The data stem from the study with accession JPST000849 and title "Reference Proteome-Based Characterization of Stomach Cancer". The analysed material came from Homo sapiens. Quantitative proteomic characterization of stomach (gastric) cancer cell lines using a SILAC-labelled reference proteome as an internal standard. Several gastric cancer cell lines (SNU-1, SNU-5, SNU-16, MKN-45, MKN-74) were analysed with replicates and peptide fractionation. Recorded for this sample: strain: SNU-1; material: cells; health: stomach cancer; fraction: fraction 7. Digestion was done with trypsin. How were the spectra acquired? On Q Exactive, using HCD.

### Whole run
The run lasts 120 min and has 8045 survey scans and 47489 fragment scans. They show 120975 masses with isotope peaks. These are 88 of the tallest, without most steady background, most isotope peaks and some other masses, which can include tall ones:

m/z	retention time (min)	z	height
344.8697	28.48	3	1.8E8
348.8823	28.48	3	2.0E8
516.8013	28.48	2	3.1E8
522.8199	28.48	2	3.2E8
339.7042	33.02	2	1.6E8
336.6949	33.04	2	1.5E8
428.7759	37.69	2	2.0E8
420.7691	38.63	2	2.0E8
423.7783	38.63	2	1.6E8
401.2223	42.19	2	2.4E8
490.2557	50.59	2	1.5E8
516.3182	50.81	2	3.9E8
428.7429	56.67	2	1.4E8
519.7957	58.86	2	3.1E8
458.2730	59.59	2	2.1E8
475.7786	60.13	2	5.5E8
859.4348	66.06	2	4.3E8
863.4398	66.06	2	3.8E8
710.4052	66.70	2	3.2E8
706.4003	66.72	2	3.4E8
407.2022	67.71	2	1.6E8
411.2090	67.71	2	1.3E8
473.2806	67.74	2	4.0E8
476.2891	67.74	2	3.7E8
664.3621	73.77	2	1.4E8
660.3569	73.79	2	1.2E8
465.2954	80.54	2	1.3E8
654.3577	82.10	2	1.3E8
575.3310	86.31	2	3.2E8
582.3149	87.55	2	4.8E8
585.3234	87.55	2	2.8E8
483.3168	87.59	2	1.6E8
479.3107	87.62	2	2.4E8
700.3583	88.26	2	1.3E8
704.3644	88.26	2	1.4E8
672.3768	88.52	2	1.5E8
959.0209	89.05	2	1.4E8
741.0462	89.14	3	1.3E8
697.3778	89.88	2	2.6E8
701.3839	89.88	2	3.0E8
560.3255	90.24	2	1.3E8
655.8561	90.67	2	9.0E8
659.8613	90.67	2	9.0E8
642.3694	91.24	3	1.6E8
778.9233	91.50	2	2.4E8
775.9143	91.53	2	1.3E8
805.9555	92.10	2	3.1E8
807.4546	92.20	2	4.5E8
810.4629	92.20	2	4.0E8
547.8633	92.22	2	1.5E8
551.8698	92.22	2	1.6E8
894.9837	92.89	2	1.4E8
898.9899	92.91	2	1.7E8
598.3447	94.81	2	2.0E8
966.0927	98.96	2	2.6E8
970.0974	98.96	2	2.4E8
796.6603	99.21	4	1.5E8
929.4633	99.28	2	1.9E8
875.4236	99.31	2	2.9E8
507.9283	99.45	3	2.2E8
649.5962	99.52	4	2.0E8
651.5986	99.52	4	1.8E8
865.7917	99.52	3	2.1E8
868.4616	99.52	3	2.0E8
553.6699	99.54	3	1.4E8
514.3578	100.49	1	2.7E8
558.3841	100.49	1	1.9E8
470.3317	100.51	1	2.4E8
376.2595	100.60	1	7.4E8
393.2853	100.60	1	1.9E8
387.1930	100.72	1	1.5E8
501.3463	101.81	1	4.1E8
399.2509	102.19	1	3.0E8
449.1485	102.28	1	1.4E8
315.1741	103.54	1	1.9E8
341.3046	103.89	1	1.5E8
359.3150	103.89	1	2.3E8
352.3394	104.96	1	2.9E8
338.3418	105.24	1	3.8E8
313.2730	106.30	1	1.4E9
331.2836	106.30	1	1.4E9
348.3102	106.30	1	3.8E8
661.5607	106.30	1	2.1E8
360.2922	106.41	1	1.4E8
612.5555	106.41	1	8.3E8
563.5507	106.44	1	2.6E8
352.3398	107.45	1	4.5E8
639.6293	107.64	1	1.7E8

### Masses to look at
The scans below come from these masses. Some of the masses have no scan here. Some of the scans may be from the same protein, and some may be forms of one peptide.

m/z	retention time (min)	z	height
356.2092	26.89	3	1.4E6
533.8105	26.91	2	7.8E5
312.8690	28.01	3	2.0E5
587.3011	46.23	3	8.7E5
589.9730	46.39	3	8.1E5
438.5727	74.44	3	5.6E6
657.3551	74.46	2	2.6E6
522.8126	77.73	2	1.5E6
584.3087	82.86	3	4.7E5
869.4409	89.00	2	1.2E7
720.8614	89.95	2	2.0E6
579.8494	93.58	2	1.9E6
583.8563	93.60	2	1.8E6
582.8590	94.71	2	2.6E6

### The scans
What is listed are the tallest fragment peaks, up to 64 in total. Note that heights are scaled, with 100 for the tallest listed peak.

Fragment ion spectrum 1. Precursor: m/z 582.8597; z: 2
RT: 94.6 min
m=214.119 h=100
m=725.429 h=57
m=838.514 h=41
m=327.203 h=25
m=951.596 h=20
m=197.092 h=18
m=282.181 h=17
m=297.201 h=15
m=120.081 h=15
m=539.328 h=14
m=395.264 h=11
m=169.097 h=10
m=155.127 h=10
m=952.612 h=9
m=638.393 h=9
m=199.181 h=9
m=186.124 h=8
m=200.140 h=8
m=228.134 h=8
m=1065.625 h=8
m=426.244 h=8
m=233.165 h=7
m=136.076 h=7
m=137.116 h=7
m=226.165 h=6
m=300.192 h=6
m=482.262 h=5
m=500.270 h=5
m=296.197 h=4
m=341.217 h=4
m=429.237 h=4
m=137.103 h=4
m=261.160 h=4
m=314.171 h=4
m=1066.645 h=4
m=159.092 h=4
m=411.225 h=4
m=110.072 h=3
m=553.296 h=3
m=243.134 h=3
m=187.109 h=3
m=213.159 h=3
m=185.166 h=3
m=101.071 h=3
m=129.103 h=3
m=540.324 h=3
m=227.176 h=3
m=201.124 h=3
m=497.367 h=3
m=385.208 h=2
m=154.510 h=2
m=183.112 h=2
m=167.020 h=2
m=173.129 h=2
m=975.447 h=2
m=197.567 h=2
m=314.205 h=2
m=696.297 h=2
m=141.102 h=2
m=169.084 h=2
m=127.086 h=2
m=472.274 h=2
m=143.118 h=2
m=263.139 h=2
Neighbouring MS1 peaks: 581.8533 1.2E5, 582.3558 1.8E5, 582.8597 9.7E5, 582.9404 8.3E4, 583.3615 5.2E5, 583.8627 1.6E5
Annotation:
  155.127 y1
  226.165 y2
  297.201 y3
  426.244 y4
  539.328 y5
  638.393 y6
  725.429 y7
  838.514 y8
  951.596 y9
  214.119 b2
  327.203 b3
  137.116 y1-18
  261.160 y5-18^2
  197.092 b2-17
  186.124 a2
  169.097 internal SV-18
  173.129 internal LS-28
  183.112 internal LS-18
  185.166 internal VL-28
  187.109 internal SV
  199.181 internal LL-28
  200.140 internal NL-28
  201.124 internal LS
  213.159 internal VL
  227.176 internal LL
  228.134 internal NL
  243.134 internal LE
  282.181 internal LSV-18
  300.192 internal LSV
  314.171 internal LEA
  341.217 internal NLL
  385.208 internal LEAA
  429.237 internal SVLE
Best hit: VNLLSVLEAAK(+8.01)
ID confidence: 99%
From: Peroxiredoxin-like 2A (PRXL2A, Q9BRX8)

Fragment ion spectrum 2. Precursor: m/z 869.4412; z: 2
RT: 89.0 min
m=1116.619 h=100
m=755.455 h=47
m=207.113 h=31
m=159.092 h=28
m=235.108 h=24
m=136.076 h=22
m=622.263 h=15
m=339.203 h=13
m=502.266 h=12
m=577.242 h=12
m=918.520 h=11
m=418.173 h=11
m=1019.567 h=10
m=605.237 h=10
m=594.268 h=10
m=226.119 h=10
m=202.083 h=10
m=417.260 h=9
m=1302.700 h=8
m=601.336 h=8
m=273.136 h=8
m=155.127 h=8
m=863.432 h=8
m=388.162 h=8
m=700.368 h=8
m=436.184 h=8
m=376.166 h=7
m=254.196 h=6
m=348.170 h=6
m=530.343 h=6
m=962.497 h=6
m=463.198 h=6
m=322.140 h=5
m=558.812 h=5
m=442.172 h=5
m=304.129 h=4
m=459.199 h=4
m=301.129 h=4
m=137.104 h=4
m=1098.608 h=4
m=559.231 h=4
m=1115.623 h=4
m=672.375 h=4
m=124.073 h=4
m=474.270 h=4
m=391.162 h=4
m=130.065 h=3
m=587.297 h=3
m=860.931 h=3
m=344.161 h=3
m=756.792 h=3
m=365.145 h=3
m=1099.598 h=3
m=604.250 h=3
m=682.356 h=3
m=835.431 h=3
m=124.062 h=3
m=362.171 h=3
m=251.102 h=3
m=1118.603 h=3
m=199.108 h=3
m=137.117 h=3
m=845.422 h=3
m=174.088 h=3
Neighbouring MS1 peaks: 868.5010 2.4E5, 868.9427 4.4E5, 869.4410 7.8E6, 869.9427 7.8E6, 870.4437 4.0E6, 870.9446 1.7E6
Annotation:
  155.127 y1
  254.196 y2
  417.260 y3
  530.343 y4
  755.455 y6
  918.520 y7
  1019.567 y8
  1116.619 y9
  558.812 y9^2
  1302.700 y10
  235.108 b2
  322.140 b3
  436.184 b4
  622.263 b5
  137.117 y1-18
  1098.608 y9-18
  1099.598 y9-17
  700.368 y11-17^2
  304.129 b3-18
  418.173 b4-18
  604.250 b5-18
  605.237 b5-17
  207.113 a2
  594.268 a5
  860.931 p-17^2
  174.088 internal SN-28
  199.108 internal PT
  202.083 internal SN
  226.119 internal PQ
  251.102 internal YS
  273.136 internal NW-28
  301.129 internal NW
  339.203 internal PQL
  344.161 internal PTY-18
  362.171 internal PTY
  365.145 internal YSN
  388.162 internal SNW
  502.266 internal YPQL
  601.336 internal PQLYV
  136.076 imm. Y
  159.092 imm. W
Best hit: AYSNWPTYPQLYVK(+8.01)
ID confidence: 99%
From: Glutaredoxin-3 (GLRX3, O76003)

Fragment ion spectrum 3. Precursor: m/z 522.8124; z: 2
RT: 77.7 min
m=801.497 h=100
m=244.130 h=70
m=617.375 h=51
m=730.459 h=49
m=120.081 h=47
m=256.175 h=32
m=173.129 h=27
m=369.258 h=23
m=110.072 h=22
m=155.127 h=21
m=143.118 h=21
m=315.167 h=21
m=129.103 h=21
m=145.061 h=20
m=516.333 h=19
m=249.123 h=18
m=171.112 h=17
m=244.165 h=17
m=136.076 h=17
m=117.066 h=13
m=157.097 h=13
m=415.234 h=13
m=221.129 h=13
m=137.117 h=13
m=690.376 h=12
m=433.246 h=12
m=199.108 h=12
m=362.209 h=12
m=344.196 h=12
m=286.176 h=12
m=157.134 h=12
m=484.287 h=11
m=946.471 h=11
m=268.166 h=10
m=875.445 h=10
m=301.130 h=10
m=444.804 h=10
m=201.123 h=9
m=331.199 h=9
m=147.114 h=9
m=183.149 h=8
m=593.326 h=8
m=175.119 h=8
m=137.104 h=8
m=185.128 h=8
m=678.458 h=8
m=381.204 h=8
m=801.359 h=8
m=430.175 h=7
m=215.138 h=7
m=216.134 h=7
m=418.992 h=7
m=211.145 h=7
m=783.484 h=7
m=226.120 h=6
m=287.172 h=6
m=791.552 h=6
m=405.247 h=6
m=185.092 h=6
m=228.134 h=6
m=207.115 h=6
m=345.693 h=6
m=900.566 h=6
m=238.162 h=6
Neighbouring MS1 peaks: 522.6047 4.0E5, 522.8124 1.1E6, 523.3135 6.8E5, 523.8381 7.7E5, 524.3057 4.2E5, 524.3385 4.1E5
Annotation:
  155.127 y1
  256.175 y2
  369.258 y3
  516.333 y4
  617.375 y5
  730.459 y6
  801.497 y7
  900.566 y8
  145.061 b2
  244.130 b3
  315.167 b4
  137.117 y1-18
  238.162 y2-18
  783.484 y7-18
  226.120 b3-18
  117.066 a2
  216.134 a3
  287.172 a4
  129.103 internal GV-28
  143.118 internal VA-28
  157.097 internal GV
  157.134 internal AI-28
  171.112 internal VA
  185.128 internal AI
  215.138 internal IT
  221.129 internal TF-28
  228.134 internal GVA
  249.123 internal TF
  268.166 internal AIT-18
  286.176 internal AIT
  344.196 internal ITF-18
  362.209 internal ITF
  433.246 internal AITF
  120.081 imm. F
Best hit: SGVAITFLTK(+8.01)
ID confidence: 99%
From: Probable ATP-dependent RNA helicase DDX23 (DDX23, Q9BUQ8)

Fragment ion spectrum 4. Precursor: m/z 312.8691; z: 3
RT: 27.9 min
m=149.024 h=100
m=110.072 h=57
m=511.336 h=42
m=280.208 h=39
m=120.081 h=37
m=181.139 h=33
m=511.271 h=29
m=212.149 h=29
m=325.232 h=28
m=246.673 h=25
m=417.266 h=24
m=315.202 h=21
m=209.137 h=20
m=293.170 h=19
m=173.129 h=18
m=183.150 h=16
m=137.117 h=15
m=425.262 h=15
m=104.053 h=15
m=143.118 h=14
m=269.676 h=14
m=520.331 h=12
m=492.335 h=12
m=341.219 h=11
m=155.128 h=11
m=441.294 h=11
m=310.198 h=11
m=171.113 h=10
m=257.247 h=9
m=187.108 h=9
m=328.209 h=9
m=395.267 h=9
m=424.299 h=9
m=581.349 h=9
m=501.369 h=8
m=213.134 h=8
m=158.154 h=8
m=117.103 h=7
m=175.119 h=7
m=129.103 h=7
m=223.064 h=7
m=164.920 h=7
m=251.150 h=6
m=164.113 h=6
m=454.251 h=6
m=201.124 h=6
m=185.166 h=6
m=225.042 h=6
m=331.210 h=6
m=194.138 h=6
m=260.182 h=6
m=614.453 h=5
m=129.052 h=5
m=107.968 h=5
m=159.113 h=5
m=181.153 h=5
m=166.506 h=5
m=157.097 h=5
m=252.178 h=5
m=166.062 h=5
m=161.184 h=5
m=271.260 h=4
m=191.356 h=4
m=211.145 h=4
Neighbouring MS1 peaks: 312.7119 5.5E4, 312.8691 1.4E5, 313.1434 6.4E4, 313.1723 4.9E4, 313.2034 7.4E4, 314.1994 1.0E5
Annotation:
  181.139 y1
  280.208 y2
  417.266 y3
  209.137 y3^2
  395.267 y6^2
  310.198 b2
  520.331 b4
  164.113 y1-17
  293.170 b2-17
  110.072 imm. H
  120.081 imm. F
Best hit: FR(+6.02)PLHVR(+6.02)
ID confidence: 98%
From: Activator of basal transcription 1 (ABT1, Q9ULW3)

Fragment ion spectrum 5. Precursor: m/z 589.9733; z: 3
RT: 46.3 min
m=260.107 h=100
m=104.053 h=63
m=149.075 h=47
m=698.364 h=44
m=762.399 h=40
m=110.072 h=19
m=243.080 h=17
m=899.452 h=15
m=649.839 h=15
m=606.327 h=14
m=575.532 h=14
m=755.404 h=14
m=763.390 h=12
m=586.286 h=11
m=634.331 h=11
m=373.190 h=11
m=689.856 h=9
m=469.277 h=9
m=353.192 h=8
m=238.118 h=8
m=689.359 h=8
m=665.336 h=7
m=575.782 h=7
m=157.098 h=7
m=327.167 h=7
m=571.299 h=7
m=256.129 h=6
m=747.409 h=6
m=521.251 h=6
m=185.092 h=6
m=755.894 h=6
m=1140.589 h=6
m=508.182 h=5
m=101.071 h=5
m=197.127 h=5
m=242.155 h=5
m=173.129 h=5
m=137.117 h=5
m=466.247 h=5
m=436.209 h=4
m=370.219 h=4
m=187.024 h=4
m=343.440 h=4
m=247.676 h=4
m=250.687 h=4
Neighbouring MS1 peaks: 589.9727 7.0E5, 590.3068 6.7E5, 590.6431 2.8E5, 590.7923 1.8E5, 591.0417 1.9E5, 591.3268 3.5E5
Annotation:
  242.155 y2
  370.219 y3
  665.336 y6
  762.399 y7
  899.452 y8
  1140.589 y11
  606.327 y12^2
  649.839 y13^2
  698.364 y14^2
  260.107 b2
  373.190 b3
  137.117 y1-18
  353.192 y3-17
  689.359 y14-18^2
  689.856 y14-17^2
  243.080 b2-17
  157.098 internal PS-28
  185.092 internal PS
  238.118 internal PSA-18
  256.129 internal PSA
  327.167 internal PSAA
  101.071 imm. Q
  104.053 imm. M
  110.072 imm. H
Best hit: MQLPSAAGLHPTGHQSK(+8.01)
ID confidence: 99%
From: Ribosome biogenesis regulatory protein homolog (RRS1, Q15050)

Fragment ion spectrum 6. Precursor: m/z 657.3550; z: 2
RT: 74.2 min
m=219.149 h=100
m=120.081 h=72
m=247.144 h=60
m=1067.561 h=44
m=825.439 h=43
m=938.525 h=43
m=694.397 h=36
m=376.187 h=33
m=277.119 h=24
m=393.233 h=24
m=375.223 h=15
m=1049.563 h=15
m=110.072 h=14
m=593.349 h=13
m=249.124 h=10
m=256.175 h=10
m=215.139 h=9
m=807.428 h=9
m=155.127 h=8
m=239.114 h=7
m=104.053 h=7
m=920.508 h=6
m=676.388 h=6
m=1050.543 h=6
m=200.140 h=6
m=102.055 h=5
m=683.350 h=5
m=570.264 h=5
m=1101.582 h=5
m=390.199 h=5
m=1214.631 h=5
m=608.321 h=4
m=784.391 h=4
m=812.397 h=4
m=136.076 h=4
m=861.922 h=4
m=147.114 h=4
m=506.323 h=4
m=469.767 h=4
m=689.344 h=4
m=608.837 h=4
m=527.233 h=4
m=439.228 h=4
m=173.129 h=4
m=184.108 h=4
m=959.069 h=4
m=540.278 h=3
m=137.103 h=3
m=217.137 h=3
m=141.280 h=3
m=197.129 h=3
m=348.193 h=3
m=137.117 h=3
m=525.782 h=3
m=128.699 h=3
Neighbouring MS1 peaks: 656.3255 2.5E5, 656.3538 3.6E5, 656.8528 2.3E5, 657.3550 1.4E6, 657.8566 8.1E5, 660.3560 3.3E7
Annotation:
  155.127 y1
  256.175 y2
  393.233 y3
  506.323 y4
  593.349 y5
  694.397 y6
  825.439 y7
  938.525 y8
  469.767 y8^2
  1067.561 y9
  1214.631 y10
  247.144 b2
  376.187 b3
  137.117 y1-18
  375.223 y3-18
  676.388 y6-18
  807.428 y7-18
  920.508 y8-18
  1049.563 y9-18
  1050.543 y9-17
  219.149 a2
  348.193 a3
  239.114 internal HT
  249.124 internal FE-28
  277.119 internal FE
  439.228 internal TSLH
  102.055 imm. E
  104.053 imm. M
  110.072 imm. H
  120.081 imm. F
Best hit: VFELMTSLHTK(+8.01)
ID confidence: 99%
From: Proteasome activator complex subunit 1 (PSME1, Q06323)

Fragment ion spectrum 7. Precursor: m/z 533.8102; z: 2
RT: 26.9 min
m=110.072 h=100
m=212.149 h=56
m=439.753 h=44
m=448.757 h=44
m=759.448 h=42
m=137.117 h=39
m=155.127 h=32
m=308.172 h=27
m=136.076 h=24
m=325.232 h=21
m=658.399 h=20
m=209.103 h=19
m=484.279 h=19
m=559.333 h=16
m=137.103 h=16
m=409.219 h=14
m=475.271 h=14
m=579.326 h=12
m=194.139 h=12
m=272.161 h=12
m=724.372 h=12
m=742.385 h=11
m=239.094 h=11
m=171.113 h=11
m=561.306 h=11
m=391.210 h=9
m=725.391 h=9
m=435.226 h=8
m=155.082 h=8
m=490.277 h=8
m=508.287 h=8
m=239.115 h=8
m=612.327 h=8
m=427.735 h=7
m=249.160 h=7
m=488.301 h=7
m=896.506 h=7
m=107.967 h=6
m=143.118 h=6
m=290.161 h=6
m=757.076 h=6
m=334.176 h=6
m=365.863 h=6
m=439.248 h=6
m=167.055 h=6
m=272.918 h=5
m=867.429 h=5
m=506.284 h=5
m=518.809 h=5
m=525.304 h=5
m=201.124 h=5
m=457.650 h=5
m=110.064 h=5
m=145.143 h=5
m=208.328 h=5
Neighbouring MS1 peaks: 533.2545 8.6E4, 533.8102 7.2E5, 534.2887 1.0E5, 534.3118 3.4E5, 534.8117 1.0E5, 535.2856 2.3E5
Annotation:
  155.127 y1
  212.149 y2
  325.232 y3
  488.301 y4
  559.333 y5
  658.399 y6
  759.448 y7
  896.506 y8
  448.757 y8^2
  484.279 y9^2
  171.113 b2
  308.172 b3
  409.219 b4
  508.287 b5
  579.326 b6
  290.161 b6^2
  742.385 b7
  137.117 y1-18
  194.139 y2-18
  439.753 y8-18^2
  475.271 y9-18^2
  391.210 b4-18
  490.277 b5-18
  724.372 b7-18
  143.118 a2
  525.304 p-17^2
  201.124 internal TV
  209.103 internal AH
  239.115 internal HT
  272.161 internal TVA
  334.176 internal VAY
  435.226 internal TVAY
  110.072 imm. H
  136.076 imm. Y
Best hit: VAHTVAYLGK(+8.01)
ID confidence: 99%
From: Prostaglandin E synthase (PTGES, O14684)

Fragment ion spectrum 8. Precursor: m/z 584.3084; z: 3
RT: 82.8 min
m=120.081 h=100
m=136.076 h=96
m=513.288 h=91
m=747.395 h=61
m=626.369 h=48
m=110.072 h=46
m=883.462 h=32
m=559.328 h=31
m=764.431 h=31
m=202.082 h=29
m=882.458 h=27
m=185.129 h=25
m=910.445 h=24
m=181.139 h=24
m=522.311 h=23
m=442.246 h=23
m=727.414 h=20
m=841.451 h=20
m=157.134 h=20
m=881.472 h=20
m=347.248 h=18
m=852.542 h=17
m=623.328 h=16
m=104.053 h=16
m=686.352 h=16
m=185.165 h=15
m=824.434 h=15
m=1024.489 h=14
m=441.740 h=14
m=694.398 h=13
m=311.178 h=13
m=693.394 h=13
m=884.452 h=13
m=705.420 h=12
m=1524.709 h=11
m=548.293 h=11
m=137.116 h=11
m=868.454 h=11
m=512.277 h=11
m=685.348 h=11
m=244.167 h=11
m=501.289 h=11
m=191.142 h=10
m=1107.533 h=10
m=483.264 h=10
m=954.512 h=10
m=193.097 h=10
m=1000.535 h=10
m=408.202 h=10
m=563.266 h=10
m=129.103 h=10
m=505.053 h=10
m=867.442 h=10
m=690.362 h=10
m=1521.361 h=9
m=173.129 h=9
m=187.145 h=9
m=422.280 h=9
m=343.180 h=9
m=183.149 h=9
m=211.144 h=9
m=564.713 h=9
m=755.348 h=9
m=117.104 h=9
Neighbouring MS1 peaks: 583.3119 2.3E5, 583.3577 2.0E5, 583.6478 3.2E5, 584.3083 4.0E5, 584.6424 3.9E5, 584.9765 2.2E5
Annotation:
  181.139 y1
  442.246 y3
  513.288 y4
  626.369 y5
  727.414 y6
  841.451 y7
  185.129 b2
  347.248 b3
  559.328 b5
  690.362 b6
  747.395 b7
  910.445 b8
  1024.489 b9
  563.266 b10^2
  311.178 y2-17
  824.434 y7-17
  1107.533 b10-18
  157.134 a2
  882.458 a8
  104.053 imm. M
  120.081 imm. F
  136.076 imm. Y
Best hit: ALR(+6.02)PDMGYNTLANFR(+6.02)
ID confidence: 99%
From: Serine/threonine-protein kinase Nek7 (NEK7, Q8TDX7)

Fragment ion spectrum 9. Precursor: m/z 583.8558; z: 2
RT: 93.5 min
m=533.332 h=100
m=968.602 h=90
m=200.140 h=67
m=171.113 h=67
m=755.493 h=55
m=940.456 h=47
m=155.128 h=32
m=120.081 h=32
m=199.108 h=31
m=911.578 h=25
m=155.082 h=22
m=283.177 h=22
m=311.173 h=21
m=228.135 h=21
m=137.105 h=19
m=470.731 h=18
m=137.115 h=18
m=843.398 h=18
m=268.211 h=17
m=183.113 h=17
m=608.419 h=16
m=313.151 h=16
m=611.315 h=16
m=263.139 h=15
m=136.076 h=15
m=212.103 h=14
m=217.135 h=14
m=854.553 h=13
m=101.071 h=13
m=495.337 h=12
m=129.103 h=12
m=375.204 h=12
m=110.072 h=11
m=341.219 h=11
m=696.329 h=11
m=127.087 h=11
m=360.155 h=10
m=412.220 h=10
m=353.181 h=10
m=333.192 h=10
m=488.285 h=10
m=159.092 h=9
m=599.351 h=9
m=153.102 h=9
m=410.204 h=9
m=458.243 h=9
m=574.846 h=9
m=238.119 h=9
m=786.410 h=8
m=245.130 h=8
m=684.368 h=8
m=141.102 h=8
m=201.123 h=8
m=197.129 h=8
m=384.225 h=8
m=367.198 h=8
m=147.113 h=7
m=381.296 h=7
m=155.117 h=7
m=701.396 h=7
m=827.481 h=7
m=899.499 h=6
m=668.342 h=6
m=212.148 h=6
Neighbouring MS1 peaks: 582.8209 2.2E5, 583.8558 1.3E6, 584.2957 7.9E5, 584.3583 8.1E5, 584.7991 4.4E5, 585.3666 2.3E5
Annotation:
  155.128 y1
  268.211 y2
  381.296 y3
  495.337 y4
  608.419 y5
  755.493 y6
  854.553 y7
  911.578 y8
  968.602 y9
  533.332 y10^2
  199.108 b2
  313.151 b4
  412.220 b5
  786.410 b8
  899.499 b9
  137.115 y1-18
  238.119 b3-18
  171.113 a2
  228.135 a3
  384.225 a5
  574.846 p-18^2
  127.087 internal PG-28
  155.082 internal PG
  212.103 internal PGG
  311.173 internal PGGV
  341.219 internal LNL
  375.204 internal FLN
  458.243 internal PGGVF
  488.285 internal FLNL
  120.081 imm. F
Best hit: TPGGVFLNLLK(+8.01)
ID confidence: 99%
From: Phosphorylated adapter RNA export protein (PHAX, Q9H814)

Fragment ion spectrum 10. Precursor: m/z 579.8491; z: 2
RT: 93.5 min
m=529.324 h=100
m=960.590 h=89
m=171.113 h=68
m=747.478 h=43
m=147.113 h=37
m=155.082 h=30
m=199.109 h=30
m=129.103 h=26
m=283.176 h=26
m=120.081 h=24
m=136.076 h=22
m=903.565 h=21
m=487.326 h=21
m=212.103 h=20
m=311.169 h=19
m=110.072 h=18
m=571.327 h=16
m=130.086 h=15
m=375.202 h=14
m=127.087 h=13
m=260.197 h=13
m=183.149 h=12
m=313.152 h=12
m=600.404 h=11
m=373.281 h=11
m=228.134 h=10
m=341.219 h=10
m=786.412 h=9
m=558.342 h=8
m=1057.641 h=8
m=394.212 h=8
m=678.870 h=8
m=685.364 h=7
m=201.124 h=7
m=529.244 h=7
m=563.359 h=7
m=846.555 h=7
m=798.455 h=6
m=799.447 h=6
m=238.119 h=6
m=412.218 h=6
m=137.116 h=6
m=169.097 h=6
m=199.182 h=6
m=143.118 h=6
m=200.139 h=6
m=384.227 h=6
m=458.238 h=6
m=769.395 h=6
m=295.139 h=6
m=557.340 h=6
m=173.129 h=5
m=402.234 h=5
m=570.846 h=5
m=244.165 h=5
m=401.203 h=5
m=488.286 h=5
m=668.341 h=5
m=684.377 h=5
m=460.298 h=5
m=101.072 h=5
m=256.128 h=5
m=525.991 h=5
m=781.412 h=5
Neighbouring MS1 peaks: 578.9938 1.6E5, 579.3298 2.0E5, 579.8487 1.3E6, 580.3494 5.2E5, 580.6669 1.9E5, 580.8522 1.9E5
Against scan 9, the neutral mass is about 8.01 Da lighter. Recurring here: that scan's b2, b4, b5 and b8. Shifted by that mass: scan 9's y1 to 147.113, y2 to 260.197, y3 to 373.281, y4 to 487.326, y5 to 600.404.
Annotation:
  147.113 y1
  260.197 y2
  373.281 y3
  487.326 y4
  600.404 y5
  747.478 y6
  846.555 y7
  903.565 y8
  960.590 y9
  1057.641 y10
  529.324 y10^2
  199.109 b2
  256.128 b3
  313.152 b4
  412.218 b5
  786.412 b8
  129.103 y1-18
  130.086 y1-17
  238.119 b3-18
  295.139 b4-18
  394.212 b5-18
  769.395 b8-17
  171.113 a2
  228.134 a3
  384.227 a5
  570.846 p-18^2
  127.087 internal PG-28
  155.082 internal PG
  212.103 internal PGG
  311.169 internal PGGV
  341.219 internal LNL
  375.202 internal FLN
  458.238 internal PGGVF
  488.286 internal FLNL
  571.327 internal PGGVFL
  120.081 imm. F
Best hit: TPGGVFLNLLK
ID confidence: 99%
From: Phosphorylated adapter RNA export protein (PHAX, Q9H814)

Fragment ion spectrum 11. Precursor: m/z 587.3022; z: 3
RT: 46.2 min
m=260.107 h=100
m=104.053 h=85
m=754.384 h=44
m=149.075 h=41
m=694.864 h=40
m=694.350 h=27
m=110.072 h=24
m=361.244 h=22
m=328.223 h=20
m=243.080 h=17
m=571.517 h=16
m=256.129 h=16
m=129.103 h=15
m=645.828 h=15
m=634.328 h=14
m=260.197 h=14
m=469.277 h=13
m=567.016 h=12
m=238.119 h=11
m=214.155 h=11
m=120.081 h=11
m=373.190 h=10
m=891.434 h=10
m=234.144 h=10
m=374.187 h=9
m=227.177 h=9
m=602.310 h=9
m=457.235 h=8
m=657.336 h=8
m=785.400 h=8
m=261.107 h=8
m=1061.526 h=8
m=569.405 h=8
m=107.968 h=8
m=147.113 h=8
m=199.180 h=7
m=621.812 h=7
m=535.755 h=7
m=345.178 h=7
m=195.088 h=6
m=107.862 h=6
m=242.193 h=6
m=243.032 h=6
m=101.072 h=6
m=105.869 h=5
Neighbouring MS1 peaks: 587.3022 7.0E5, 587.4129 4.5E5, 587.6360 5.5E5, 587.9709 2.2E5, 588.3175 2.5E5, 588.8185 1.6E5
Relative to scan 5, the neutral mass is about 8.01 Da lighter. Shared peaks include scan 5's b2 and b3. Moved by the same mass, divided by the ion's charge: scan 5's y2 to 234.144, y6 to 657.336, y7 to 754.384, y8 to 891.434, y12^2 to 602.310.
Annotation:
  147.113 y1
  234.144 y2
  657.336 y6
  754.384 y7
  891.434 y8
  602.310 y12^2
  645.828 y13^2
  694.350 y14^2
  260.107 b2
  373.190 b3
  129.103 y1-18
  345.178 y3-17
  243.080 b2-17
  195.088 internal GH
  238.119 internal PSA-18
  256.129 internal PSA
  101.072 imm. Q
  104.053 imm. M
  110.072 imm. H
Best hit: MQLPSAAGLHPTGHQSK
ID confidence: 99%
From: Ribosome biogenesis regulatory protein homolog (RRS1, Q15050)

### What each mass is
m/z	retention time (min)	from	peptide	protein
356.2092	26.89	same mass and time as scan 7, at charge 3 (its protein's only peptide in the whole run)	VAHTVAYLGK(+8.01)	PTGES (rests on one peptide)
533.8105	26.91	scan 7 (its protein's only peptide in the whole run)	VAHTVAYLGK(+8.01)	PTGES (rests on one peptide)
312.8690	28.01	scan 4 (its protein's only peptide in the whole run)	FR(+6.02)PLHVR(+6.02)	ABT1 (rests on one peptide)
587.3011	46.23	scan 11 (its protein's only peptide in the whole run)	MQLPSAAGLHPTGHQSK	RRS1 (rests on one peptide)
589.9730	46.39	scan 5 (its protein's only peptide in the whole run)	MQLPSAAGLHPTGHQSK(+8.01)	RRS1 (rests on one peptide)
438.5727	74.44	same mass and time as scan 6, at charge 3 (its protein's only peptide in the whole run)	VFELMTSLHTK(+8.01)	PSME1 (rests on one peptide)
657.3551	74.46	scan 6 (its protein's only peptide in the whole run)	VFELMTSLHTK(+8.01)	PSME1 (rests on one peptide)
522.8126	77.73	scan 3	SGVAITFLTK(+8.01)	DDX23
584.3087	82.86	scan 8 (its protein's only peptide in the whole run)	ALR(+6.02)PDMGYNTLANFR(+6.02)	NEK7 (rests on one peptide)
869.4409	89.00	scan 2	AYSNWPTYPQLYVK(+8.01)	GLRX3
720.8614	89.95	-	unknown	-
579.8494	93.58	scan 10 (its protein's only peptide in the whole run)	TPGGVFLNLLK	PHAX (rests on one peptide)
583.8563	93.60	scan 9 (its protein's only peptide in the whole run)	TPGGVFLNLLK(+8.01)	PHAX (rests on one peptide)
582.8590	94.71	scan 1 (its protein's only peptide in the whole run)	VNLLSVLEAAK(+8.01)	PRXL2A (rests on one peptide)